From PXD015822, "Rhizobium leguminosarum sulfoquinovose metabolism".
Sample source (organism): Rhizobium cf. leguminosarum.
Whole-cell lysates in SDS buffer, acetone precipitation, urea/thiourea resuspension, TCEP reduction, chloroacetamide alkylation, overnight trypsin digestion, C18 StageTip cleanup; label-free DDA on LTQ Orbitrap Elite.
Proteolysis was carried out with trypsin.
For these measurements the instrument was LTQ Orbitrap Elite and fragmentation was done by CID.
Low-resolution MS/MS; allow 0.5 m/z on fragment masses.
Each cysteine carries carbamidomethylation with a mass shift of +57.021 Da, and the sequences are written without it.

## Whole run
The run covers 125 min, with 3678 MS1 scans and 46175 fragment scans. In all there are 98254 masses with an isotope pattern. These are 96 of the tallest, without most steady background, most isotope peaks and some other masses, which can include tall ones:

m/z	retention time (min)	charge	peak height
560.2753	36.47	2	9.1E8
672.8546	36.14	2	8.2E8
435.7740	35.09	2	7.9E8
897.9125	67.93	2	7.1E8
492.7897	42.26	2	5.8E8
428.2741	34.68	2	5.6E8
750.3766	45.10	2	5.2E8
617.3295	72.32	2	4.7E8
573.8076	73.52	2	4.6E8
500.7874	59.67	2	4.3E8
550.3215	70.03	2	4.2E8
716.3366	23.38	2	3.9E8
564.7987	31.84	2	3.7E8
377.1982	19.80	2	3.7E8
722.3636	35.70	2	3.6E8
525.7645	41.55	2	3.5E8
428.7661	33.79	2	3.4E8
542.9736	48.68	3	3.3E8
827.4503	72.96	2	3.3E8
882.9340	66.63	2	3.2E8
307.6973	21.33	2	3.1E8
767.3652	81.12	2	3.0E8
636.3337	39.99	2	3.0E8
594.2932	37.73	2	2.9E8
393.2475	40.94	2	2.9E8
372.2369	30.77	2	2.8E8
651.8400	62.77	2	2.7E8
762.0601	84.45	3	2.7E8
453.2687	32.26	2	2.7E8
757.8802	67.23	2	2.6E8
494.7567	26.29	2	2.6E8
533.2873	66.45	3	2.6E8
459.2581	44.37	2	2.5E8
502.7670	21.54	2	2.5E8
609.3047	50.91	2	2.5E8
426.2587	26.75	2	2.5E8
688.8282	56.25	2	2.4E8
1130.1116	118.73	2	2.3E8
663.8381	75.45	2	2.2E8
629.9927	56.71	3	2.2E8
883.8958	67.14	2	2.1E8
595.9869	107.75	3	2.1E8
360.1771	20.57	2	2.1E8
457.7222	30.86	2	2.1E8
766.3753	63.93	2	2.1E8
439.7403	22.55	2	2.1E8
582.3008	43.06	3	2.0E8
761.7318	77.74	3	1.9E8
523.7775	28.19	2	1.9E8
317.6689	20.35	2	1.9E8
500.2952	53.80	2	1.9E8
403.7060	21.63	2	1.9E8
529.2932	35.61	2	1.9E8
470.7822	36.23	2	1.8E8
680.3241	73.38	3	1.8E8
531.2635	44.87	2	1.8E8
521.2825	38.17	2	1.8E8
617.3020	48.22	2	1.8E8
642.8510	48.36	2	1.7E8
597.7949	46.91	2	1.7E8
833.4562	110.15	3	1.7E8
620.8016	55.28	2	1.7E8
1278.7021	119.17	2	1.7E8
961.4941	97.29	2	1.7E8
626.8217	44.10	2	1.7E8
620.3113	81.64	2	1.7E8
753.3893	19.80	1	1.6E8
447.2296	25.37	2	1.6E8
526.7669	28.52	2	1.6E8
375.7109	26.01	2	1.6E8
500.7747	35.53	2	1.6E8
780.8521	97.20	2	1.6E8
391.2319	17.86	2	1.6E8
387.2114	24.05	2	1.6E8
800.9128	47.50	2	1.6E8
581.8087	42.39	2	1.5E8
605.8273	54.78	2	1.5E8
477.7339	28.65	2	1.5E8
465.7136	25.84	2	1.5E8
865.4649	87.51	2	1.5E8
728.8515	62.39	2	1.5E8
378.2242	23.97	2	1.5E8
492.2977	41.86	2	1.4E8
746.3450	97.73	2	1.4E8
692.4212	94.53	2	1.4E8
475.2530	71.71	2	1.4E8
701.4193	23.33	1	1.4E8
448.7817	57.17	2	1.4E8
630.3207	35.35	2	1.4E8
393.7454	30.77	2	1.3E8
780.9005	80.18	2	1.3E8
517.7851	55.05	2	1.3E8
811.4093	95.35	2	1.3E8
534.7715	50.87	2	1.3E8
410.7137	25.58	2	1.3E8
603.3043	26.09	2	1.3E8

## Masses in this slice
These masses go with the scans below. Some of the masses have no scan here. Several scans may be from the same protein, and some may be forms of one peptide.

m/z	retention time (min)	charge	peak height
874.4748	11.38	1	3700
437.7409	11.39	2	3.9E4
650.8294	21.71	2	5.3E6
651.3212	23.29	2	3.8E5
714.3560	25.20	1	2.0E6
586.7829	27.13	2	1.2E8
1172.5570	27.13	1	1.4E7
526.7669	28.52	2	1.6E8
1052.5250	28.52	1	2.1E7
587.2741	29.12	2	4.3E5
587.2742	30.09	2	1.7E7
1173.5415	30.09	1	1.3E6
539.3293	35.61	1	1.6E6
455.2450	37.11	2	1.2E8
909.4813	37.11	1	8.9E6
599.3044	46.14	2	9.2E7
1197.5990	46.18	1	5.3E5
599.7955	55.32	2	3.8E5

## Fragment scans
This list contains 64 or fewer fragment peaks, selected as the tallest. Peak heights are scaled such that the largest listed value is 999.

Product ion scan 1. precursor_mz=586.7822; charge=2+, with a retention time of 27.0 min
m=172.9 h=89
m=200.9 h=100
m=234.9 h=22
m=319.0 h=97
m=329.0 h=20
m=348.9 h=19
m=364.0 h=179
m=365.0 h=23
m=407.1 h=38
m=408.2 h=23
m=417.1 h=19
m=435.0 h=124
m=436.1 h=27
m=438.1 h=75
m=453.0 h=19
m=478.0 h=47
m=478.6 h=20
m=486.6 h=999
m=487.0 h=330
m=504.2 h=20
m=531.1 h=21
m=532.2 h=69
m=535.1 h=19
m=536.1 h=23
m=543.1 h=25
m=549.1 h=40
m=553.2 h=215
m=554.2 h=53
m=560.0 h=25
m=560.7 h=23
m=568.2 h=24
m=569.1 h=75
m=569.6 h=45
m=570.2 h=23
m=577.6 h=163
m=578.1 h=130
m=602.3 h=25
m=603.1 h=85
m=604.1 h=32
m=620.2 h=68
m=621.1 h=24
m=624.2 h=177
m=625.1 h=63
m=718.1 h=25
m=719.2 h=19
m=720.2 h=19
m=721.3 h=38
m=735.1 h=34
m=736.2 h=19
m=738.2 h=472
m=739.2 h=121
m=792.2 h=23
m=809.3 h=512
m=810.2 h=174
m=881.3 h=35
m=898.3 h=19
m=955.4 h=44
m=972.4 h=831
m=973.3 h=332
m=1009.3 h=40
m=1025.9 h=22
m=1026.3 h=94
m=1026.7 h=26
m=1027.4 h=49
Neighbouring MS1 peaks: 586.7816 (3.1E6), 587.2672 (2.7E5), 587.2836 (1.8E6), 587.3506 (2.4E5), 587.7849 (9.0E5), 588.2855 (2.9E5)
Peptide call: SLYANADYQK
Est. probability: 99%
Protein: Sugar ABC transporter substrate-binding protein (HLI17_24965, A0A7Y2W7J9, Rhizobium laguerreae)
Peak assignments: a2+ (172.9), b2+ (200.9), b3+ (364.0), b3+ 13C (365.0), a4+ (407.1), b4-H2O+ (417.1), b4+ (435.0), b4+ 13C (436.1), y3+ (438.1), y8++ (486.6), b5-H2O+ (531.1), b5-NH3+ (532.2), y4-H2O+ (535.1), y4-NH3+ (536.1), y9++ (543.1), b5+ (549.1), y4+ (553.2), y4+ 13C (554.2), parent-H2O++ (577.6), b6-H2O+ (602.3), b6-NH3+ (603.1), b6-NH3+ 13C (604.1), b6+ (620.2), b6+ 13C (621.1), y5+ (624.2), y5+ 13C (625.1), b7-NH3+ (718.1), y6-NH3+ (721.3), b7+ (735.1), b7+ 13C (736.2), y6+ (738.2), y6+ 13C (739.2), y7-NH3+ (792.2), y7+ (809.3), y7+ 13C (810.2), b8-NH3+ (881.3), b8+ (898.3), y8-NH3+ (955.4), y8+ (972.4), y8+ 13C (973.3), b9-NH3+ (1009.3), b9+ (1026.3)

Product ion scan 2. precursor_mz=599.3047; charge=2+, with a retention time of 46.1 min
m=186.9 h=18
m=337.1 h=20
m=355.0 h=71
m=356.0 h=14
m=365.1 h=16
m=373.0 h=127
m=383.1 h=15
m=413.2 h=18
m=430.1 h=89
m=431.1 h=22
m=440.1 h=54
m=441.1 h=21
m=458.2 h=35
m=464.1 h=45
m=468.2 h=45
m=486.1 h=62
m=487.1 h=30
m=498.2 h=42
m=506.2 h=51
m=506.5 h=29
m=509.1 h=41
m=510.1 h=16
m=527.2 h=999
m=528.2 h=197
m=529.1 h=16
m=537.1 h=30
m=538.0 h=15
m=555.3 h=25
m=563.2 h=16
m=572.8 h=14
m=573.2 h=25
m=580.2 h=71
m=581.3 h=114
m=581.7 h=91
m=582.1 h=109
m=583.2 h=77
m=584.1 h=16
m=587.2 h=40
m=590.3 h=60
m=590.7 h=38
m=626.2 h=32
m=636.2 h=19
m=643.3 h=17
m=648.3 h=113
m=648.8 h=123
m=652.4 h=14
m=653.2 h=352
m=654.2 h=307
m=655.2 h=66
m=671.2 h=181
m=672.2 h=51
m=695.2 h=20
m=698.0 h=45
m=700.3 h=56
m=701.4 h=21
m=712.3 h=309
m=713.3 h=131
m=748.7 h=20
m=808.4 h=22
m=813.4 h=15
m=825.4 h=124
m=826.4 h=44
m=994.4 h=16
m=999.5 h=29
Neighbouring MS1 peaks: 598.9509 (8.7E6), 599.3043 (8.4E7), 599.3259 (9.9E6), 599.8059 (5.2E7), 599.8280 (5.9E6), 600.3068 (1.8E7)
Peptide call: EGWLNAPPGTR
Est. probability: 99%
Protein: Sugar ABC transporter substrate-binding protein (HLI17_24965, A0A7Y2W7J9, Rhizobium laguerreae)
Peak assignments: b3-H2O+ (355.0), b3-H2O+ 13C (356.0), b3+ (373.0), y4+ (430.1), y4+ 13C (431.1), a4+ (458.2), b4-H2O+ (468.2), b4+ (486.1), y9++ (506.2), y5+ (527.2), y5+ 13C (528.2), y6-H2O+ (580.2), y6-NH3+ (581.3), parent-H2O++ (590.3), b6-H2O+ (653.2), b6+ (671.2), b6+ 13C (672.2), y7-NH3+ (695.2), y7+ (712.3), y7+ 13C (713.3), y8-NH3+ (808.4), y8+ (825.4), y8+ 13C (826.4)

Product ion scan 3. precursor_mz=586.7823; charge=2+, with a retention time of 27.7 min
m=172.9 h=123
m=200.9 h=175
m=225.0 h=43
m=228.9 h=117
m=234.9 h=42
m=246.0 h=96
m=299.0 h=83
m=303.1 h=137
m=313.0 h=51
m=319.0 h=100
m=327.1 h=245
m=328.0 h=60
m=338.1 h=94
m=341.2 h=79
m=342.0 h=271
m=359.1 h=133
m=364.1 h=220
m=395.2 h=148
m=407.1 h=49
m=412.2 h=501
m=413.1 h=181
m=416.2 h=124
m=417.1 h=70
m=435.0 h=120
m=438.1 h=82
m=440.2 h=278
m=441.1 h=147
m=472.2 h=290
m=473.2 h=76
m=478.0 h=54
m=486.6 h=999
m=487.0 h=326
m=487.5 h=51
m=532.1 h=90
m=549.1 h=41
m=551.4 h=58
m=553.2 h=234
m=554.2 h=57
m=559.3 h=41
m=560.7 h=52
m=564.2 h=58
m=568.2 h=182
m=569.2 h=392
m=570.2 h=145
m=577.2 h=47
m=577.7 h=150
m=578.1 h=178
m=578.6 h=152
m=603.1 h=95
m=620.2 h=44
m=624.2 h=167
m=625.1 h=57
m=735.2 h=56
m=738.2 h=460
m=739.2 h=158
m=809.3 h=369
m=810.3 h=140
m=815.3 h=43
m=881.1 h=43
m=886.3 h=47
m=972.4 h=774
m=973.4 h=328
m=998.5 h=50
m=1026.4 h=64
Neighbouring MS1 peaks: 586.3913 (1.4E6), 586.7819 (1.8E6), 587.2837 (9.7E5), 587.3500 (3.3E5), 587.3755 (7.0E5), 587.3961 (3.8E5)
The same precursor as scan 1. Recurring here: that scan's b9+, y3+, y4+, y5+, y6+, y7+, y8+ and y8++.
Peptide call: SLYANADYQK
Est. probability: 99%
Protein: Sugar ABC transporter substrate-binding protein (HLI17_24965, A0A7Y2W7J9, Rhizobium laguerreae)
Peak assignments: a2+ (172.9), b2+ (200.9), b3+ (364.1), a4+ (407.1), b4+ (435.0), y3+ (438.1), y8++ (486.6), b5-NH3+ (532.1), b5+ (549.1), y4+ (553.2), y4+ 13C (554.2), parent-H2O++ (577.7), b6-NH3+ (603.1), b6+ (620.2), y5+ (624.2), y5+ 13C (625.1), b7+ (735.2), y6+ (738.2), y6+ 13C (739.2), y7+ (809.3), y7+ 13C (810.3), y8+ (972.4), y8+ 13C (973.4), b9+ (1026.4)

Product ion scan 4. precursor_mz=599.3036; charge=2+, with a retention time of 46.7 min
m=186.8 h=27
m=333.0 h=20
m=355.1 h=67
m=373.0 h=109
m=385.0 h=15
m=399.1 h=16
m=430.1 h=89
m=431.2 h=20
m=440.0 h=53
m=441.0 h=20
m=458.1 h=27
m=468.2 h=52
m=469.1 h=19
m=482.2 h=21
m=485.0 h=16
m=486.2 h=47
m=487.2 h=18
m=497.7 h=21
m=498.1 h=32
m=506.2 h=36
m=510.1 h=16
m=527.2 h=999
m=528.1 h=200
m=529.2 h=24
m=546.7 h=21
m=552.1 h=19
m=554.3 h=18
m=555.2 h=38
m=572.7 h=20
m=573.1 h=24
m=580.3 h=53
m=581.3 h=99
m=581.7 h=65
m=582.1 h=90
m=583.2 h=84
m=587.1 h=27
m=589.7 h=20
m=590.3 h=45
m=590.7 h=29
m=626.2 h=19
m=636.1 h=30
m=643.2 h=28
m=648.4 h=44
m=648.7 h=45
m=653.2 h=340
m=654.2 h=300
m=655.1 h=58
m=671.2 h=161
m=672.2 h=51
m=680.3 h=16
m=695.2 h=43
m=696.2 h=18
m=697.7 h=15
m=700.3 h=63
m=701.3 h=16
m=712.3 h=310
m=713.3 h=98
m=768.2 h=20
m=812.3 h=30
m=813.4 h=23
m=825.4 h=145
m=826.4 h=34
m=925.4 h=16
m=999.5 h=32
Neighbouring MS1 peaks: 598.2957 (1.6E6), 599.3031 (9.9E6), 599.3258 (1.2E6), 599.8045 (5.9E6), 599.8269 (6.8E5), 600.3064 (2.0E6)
Same precursor as scan 2. Shared peaks include that scan's b3+, b4+, b6+, y4+, y5+, y7+, y8+ and y9++.
Peptide call: EGWLNAPPGTR
Est. probability: 99%
Protein: Sugar ABC transporter substrate-binding protein (HLI17_24965, A0A7Y2W7J9, Rhizobium laguerreae)
Peak assignments: y3+ (333.0), b3-H2O+ (355.1), b3+ (373.0), y4+ (430.1), y4+ 13C (431.2), a4+ (458.1), b4-H2O+ (468.2), b4-H2O+ 13C (469.1), b4+ (486.2), b4+ 13C (487.2), y9++ (506.2), y5+ (527.2), y5+ 13C (528.1), y6-H2O+ (580.3), y6-NH3+ (581.3), parent-H2O++ (590.3), a6+ (643.2), b6-H2O+ (653.2), b6+ (671.2), b6+ 13C (672.2), y7-NH3+ (695.2), y7-NH3+ 13C (696.2), y7+ (712.3), y7+ 13C (713.3), b7+ (768.2), y8+ (825.4), y8+ 13C (826.4)

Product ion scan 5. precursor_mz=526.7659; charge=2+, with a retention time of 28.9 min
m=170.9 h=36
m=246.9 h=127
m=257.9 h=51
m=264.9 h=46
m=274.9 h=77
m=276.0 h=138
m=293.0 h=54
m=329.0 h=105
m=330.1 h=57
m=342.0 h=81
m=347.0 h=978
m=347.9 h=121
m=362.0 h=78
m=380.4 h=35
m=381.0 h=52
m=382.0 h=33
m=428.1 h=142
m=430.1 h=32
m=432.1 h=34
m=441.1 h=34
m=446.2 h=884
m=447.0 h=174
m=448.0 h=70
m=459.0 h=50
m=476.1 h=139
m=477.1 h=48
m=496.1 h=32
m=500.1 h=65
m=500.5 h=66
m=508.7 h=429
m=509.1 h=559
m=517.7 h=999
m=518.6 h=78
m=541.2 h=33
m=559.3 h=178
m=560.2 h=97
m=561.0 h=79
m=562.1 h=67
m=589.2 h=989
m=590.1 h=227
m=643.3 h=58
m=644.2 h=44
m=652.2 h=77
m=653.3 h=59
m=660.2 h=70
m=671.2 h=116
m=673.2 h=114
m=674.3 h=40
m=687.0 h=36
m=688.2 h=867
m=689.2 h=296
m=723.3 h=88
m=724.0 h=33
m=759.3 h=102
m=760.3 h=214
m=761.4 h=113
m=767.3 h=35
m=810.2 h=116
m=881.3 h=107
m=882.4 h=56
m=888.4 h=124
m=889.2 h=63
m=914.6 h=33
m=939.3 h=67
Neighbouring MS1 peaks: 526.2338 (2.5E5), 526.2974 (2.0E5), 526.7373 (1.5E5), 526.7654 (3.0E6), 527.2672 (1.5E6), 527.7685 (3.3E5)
Peptide call: EYSNLVAEK
Est. probability: 98%
Protein: Sugar ABC transporter substrate-binding protein (HLI17_24965, A0A7Y2W7J9, Rhizobium laguerreae)
Peak assignments: y2-H2O+ (257.9), a2+ (264.9), b2-H2O+ (274.9), y2+ (276.0), b2+ (293.0), y3-H2O+ (329.0), y3+ (347.0), b3-H2O+ (362.0), y4-H2O+ (428.1), y4+ (446.2), y4+ 13C (447.0), b4-H2O+ (476.1), parent-H2O++ (517.7), y5-H2O+ (541.2), y5+ (559.3), b5-H2O+ (589.2), y6+ (673.2), y6+ 13C (674.3), b6-H2O+ (688.2), b7-H2O+ (759.3), y7+ (760.3), y7+ 13C (761.4), b8-H2O+ (888.4)

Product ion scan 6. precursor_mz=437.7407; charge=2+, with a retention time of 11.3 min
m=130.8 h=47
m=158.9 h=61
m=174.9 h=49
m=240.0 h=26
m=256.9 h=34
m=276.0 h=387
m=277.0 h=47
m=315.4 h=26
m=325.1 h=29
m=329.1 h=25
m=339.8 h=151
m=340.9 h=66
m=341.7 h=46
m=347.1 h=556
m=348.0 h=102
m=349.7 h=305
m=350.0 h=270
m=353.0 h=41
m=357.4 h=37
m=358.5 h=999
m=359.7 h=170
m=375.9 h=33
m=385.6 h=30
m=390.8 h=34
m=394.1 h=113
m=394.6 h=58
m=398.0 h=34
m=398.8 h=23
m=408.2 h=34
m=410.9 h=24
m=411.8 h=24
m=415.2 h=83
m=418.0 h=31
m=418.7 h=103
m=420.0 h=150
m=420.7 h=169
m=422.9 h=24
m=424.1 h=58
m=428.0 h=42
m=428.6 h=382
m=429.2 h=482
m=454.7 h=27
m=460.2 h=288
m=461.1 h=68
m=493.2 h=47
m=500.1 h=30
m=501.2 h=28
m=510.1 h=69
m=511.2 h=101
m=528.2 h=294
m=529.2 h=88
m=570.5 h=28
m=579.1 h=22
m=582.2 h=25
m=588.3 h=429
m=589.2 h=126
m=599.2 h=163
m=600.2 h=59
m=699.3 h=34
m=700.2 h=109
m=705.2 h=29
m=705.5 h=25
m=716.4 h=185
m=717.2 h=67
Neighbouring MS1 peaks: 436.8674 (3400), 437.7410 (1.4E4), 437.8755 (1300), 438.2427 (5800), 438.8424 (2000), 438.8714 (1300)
Peptide call: SAQQLATR
Est. probability: 99%
Protein: Sugar ABC transporter substrate-binding protein (HLI17_24965, A0A7Y2W7J9, Rhizobium laguerreae)
Peak assignments: b2+ (158.9), y2+ (276.0), y3-H2O+ (329.1), y3+ (347.1), y6++ (358.5), y7++ (394.1), b4-NH3+ (398.0), b4+ (415.2), parent-H2O++ (428.6), y4+ (460.2), y4+ 13C (461.1), b5-H2O+ (510.1), b5-NH3+ (511.2), b5+ (528.2), b5+ 13C (529.2), b6-NH3+ (582.2), y5+ (588.3), y5+ 13C (589.2), b6+ (599.2), b6+ 13C (600.2), y6-NH3+ (699.3), b7+ (700.2), y6+ (716.4), y6+ 13C (717.2)

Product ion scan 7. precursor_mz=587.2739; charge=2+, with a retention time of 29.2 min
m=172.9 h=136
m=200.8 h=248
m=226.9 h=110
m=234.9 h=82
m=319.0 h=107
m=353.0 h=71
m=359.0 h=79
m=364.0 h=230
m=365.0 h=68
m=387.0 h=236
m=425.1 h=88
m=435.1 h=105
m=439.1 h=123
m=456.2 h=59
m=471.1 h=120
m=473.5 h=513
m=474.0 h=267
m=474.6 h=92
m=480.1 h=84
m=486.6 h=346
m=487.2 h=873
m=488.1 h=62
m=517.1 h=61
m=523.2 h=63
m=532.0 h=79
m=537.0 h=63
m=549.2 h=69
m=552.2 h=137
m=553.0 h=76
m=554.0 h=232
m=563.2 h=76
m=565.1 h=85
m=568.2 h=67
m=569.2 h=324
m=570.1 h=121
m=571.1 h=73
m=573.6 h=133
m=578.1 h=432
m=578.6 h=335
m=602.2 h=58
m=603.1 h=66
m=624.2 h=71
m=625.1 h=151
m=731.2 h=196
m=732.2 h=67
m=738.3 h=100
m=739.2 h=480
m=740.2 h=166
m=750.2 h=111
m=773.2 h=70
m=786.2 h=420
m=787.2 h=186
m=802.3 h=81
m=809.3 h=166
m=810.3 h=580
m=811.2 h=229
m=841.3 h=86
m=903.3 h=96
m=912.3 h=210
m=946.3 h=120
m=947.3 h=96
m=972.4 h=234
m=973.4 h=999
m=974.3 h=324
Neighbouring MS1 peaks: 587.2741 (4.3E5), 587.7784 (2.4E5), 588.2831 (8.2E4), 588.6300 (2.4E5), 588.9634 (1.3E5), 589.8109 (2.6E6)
Against scan 3, this peptide measures about 0.98 Da heavier. The peaks in common include scan 3's b2+, b3+, b4+ and b5+.
Peptide call: SLYANADYQ[+0.9840]K
Est. probability: 98%
Protein: Sugar ABC transporter substrate-binding protein (HLI17_24965, A0A7Y2W7J9, Rhizobium laguerreae)
Peak assignments: a2+ (172.9), b2+ (200.8), b3+ (364.0), b3+ 13C (365.0), b4+ (435.1), y3+ (439.1), y8++ (487.2), b5-NH3+ (532.0), y4-NH3+ (537.0), b5+ (549.2), y4+ (554.0), parent-H2O++ (578.1), b6-H2O+ (602.2), b6-NH3+ (603.1), y5+ (625.1), y6+ (739.2), y6+ 13C (740.2), y7+ (810.3), y7+ 13C (811.2), y8+ (973.4), y8+ 13C (974.3)

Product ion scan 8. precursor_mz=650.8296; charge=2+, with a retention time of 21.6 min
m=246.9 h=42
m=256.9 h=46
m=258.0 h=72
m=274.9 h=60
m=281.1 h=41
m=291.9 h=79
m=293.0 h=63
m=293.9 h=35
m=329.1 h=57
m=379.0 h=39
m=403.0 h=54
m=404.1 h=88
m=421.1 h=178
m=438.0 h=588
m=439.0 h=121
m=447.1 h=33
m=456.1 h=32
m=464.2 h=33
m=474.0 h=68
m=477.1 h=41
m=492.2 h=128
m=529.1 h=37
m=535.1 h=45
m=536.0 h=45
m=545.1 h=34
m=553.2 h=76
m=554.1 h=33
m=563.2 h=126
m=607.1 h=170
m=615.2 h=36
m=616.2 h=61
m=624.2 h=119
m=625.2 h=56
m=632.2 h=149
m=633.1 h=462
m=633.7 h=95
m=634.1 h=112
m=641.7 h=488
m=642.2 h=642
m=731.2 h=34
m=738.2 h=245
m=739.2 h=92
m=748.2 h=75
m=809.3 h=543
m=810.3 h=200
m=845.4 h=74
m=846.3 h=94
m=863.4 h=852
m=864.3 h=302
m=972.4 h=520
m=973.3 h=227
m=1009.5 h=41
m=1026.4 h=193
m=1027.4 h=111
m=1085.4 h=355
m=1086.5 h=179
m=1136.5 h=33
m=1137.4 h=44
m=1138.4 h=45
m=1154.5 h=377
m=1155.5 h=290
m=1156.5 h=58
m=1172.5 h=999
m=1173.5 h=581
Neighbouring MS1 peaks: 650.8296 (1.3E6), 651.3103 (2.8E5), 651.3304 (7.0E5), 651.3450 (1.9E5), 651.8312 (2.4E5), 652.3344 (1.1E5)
Relative to scan 3, this peptide measures about 128.09 Da heavier. Shared peaks include that scan's y3+, y4+, y5+, y6+, y7+ and y8+. Shifted by that mass: that scan's b2+ to 329.1 (b3+ here), b3+ to 492.2 (b4+ here), b4+ to 563.2 (b5+ here), b6+ to 748.2 (b7+ here), b7+ to 863.4 (b8+ here).
Peptide call: KSLYANADYQK
Est. probability: 99%
Protein: Sugar ABC transporter substrate-binding protein (HLI17_24965, A0A7Y2W7J9, Rhizobium laguerreae)
Peak assignments: y2-NH3+ (258.0), b3+ (329.1), y3-NH3+ (421.1), y3+ (438.0), y3+ 13C (439.0), a4+ (464.2), b4+ (492.2), y4-H2O+ (535.1), b5-H2O+ (545.1), y4+ (553.2), y4+ 13C (554.1), b5+ (563.2), y5-NH3+ (607.1), y5+ (624.2), y5+ 13C (625.2), parent-H2O++ (642.2), b7-NH3+ (731.2), y6+ (738.2), y6+ 13C (739.2), b7+ (748.2), y7+ (809.3), y7+ 13C (810.3), b8-H2O+ (845.4), b8-NH3+ (846.3), b8+ (863.4), b8+ 13C (864.3), y8+ (972.4), y8+ 13C (973.3), b9-NH3+ (1009.5), b9+ (1026.4), b9+ 13C (1027.4), y9+ (1085.4), y9+ 13C (1086.5), b10-H2O+ (1136.5), b10-NH3+ (1137.4), b10+ (1154.5), b10+ 13C (1155.5), y10+ (1172.5), y10+ 13C (1173.5)

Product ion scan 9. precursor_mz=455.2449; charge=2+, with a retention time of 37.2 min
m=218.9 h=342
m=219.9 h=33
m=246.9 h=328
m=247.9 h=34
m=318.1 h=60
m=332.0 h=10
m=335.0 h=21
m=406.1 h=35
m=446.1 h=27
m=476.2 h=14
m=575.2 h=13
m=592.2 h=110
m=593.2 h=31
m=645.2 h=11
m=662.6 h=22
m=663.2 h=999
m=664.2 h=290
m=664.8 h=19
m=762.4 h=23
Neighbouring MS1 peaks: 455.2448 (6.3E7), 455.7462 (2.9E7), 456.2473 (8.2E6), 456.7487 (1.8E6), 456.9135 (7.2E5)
Peptide call: FVAWATSK
Est. probability: 99%
Protein: Sugar ABC transporter substrate-binding protein (HLI17_24965, A0A7Y2W7J9, Rhizobium laguerreae)
Peak assignments: a2+ (218.9), b2+ (246.9), y3+ (335.0), y4+ (406.1), parent-H2O++ (446.1), y5+ (592.2), y5+ 13C (593.2), y6-H2O+ (645.2), y6+ (663.2), y6+ 13C (664.2), y7+ (762.4)

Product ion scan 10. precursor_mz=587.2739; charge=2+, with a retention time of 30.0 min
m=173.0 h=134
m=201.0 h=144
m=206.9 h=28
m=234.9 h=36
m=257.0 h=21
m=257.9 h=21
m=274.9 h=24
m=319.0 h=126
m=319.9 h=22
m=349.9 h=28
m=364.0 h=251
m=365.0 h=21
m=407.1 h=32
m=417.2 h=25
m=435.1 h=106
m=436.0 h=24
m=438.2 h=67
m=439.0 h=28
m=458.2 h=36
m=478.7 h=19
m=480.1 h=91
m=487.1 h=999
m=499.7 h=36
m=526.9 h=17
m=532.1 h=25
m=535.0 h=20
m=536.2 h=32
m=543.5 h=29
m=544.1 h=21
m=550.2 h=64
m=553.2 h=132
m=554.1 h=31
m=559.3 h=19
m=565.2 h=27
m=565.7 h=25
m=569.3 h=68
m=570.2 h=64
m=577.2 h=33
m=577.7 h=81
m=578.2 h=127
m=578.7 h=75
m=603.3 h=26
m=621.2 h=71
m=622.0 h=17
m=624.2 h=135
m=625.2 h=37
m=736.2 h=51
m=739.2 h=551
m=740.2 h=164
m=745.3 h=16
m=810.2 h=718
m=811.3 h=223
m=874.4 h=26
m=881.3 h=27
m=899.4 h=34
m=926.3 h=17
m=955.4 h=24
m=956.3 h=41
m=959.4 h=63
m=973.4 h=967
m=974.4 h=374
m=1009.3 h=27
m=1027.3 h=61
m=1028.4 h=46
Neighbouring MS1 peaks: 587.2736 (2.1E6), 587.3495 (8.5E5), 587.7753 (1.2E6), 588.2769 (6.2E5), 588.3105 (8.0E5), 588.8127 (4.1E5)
Same precursor as scan 7. A modification may sit on another residue here, which would move the fragments between the two sites. Shared peaks include that scan's b2+, b3+, b4+, y6+, y7+, y8+ and y8++.
Peptide call: SLYAN[+0.9840]ADYQK
Est. probability: 99%
Protein: Sugar ABC transporter substrate-binding protein (HLI17_24965, A0A7Y2W7J9, Rhizobium laguerreae)
Peak assignments: a2+ (173.0), b2+ (201.0), y2-H2O+ (257.0), y2+ (274.9), b3+ (364.0), b3+ 13C (365.0), a4+ (407.1), b4-H2O+ (417.2), b4+ (435.1), b4+ 13C (436.0), y3+ (438.2), y8++ (487.1), b5-H2O+ (532.1), y4-NH3+ (536.2), b5+ (550.2), y4+ (553.2), y4+ 13C (554.1), parent-H2O++ (578.2), b6-H2O+ (603.3), b6+ (621.2), b6+ 13C (622.0), y5+ (624.2), y5+ 13C (625.2), b7+ (736.2), y6+ (739.2), y6+ 13C (740.2), y7+ (810.2), y7+ 13C (811.3), b8-H2O+ (881.3), b8+ (899.4), y8-H2O+ (955.4), y8-NH3+ (956.3), y8+ (973.4), y8+ 13C (974.4), b9-H2O+ (1009.3), b9+ (1027.3), b9+ 13C (1028.4)

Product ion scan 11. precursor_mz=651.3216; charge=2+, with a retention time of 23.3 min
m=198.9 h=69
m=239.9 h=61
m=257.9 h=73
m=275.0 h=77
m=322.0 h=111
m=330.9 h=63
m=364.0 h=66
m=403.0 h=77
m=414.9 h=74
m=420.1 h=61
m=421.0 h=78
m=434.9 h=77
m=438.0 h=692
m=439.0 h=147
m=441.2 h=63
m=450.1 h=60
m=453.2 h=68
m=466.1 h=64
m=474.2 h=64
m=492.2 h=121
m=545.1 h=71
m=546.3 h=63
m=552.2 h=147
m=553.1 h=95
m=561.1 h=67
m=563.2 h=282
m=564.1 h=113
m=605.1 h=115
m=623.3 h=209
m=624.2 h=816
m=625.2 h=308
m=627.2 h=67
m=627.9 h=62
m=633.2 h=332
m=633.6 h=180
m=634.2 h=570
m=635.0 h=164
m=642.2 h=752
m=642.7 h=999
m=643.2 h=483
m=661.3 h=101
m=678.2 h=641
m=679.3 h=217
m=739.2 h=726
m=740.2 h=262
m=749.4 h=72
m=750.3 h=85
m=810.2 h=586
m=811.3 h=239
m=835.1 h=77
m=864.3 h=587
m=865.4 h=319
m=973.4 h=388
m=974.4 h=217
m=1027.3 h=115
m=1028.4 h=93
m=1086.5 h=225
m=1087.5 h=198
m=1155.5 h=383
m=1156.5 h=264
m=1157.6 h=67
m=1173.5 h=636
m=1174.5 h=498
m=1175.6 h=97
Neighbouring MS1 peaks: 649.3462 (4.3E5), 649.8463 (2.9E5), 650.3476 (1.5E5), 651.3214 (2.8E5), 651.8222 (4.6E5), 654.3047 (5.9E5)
Relative to scan 8, this peptide measures about 0.98 Da heavier. Recurring here: that scan's b4+, b5+, y3+ and y5+.
Peptide call: KSLYAN[+0.9840]ADYQK
Est. probability: 99%
Protein: Sugar ABC transporter substrate-binding protein (HLI17_24965, A0A7Y2W7J9, Rhizobium laguerreae)
Peak assignments: b2-NH3+ (198.9), y2+ (275.0), y3-H2O+ (420.1), y3+ (438.0), y3+ 13C (439.0), b4-H2O+ (474.2), b4+ (492.2), b5-H2O+ (545.1), b5+ (563.2), b5+ 13C (564.1), y5+ (624.2), y5+ 13C (625.2), parent-H2O++ (642.7), b6-NH3+ (661.3), b6+ (678.2), b6+ 13C (679.3), y6+ (739.2), y6+ 13C (740.2), b7+ (749.4), y7+ (810.2), y7+ 13C (811.3), b8+ (864.3), b8+ 13C (865.4), y8+ (973.4), y8+ 13C (974.4), b9+ (1027.3), b9+ 13C (1028.4), y9+ (1086.5), b10+ (1155.5), y10+ (1173.5), y10+ 13C (1174.5)

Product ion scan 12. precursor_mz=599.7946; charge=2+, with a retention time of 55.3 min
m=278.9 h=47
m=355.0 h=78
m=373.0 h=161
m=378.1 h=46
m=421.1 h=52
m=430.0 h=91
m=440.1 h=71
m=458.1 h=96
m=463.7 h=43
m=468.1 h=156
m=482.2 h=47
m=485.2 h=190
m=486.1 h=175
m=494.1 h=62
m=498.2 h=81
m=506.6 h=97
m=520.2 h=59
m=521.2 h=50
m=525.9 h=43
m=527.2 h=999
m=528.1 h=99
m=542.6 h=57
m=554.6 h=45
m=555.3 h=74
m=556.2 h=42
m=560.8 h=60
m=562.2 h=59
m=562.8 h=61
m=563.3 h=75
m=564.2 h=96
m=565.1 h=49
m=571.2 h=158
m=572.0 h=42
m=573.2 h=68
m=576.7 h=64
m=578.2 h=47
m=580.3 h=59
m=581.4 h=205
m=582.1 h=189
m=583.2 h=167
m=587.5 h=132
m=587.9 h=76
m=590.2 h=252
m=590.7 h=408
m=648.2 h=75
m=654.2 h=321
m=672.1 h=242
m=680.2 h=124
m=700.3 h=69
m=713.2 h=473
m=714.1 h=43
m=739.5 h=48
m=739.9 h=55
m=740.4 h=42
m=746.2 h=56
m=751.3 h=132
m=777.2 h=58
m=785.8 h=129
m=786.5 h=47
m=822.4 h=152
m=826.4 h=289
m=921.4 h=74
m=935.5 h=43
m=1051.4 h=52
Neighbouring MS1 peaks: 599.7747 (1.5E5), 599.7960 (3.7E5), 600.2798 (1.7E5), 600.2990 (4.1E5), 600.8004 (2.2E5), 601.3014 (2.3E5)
Compared with scan 2, this peptide measures about 0.98 Da heavier. Recurring here: scan 2's b3+, y4+, y5+ and y9++.
Peptide call: EGWLN[+0.9840]APPGTR
Est. probability: 98%
Protein: Sugar ABC transporter substrate-binding protein (HLI17_24965, A0A7Y2W7J9, Rhizobium laguerreae)
Peak assignments: b3-H2O+ (355.0), b3+ (373.0), y4+ (430.0), a4+ (458.1), b4-H2O+ (468.1), y9++ (506.6), y5+ (527.2), y5+ 13C (528.1), parent-H2O++ (590.7), b6-H2O+ (654.2), b6+ (672.1), y7+ (713.2), y7+ 13C (714.1), y8+ (826.4), y10-H2O+ (1051.4)

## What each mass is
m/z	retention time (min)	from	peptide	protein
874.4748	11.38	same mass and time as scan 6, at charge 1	SAQQLATR	Sugar ABC transporter substrate-binding protein (A0A7Y2W7J9)
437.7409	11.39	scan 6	SAQQLATR	Sugar ABC transporter substrate-binding protein (A0A7Y2W7J9)
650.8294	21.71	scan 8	KSLYANADYQK	Sugar ABC transporter substrate-binding protein (A0A7Y2W7J9)
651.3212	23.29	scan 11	KSLYAN[+0.9840]ADYQK	Sugar ABC transporter substrate-binding protein (A0A7Y2W7J9)
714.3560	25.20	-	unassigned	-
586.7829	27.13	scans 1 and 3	SLYANADYQK	Sugar ABC transporter substrate-binding protein (A0A7Y2W7J9)
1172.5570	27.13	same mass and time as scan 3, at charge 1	SLYANADYQK	Sugar ABC transporter substrate-binding protein (A0A7Y2W7J9)
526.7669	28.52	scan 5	EYSNLVAEK	Sugar ABC transporter substrate-binding protein (A0A7Y2W7J9)
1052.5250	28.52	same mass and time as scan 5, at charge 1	EYSNLVAEK	Sugar ABC transporter substrate-binding protein (A0A7Y2W7J9)
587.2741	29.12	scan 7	SLYANADYQ[+0.9840]K	Sugar ABC transporter substrate-binding protein (A0A7Y2W7J9)
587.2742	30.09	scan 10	SLYAN[+0.9840]ADYQK	Sugar ABC transporter substrate-binding protein (A0A7Y2W7J9)
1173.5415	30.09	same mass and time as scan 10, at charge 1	SLYAN[+0.9840]ADYQK	Sugar ABC transporter substrate-binding protein (A0A7Y2W7J9)
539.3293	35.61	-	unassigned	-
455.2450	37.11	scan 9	FVAWATSK	Sugar ABC transporter substrate-binding protein (A0A7Y2W7J9)
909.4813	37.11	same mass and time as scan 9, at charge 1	FVAWATSK	Sugar ABC transporter substrate-binding protein (A0A7Y2W7J9)
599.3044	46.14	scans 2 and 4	EGWLNAPPGTR	Sugar ABC transporter substrate-binding protein (A0A7Y2W7J9)
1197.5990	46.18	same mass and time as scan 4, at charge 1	EGWLNAPPGTR	Sugar ABC transporter substrate-binding protein (A0A7Y2W7J9)
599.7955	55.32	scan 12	EGWLN[+0.9840]APPGTR	Sugar ABC transporter substrate-binding protein (A0A7Y2W7J9)

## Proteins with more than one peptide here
- Scans 1, 2, 3, 4, 5, 6, 7, 8, 9, 10, 11 and 12: 6 peptides of Sugar ABC transporter substrate-binding protein (HLI17_24965, A0A7Y2W7J9, Rhizobium laguerreae). These scans cover residues 317-355 and 420-427 of its 436 residues.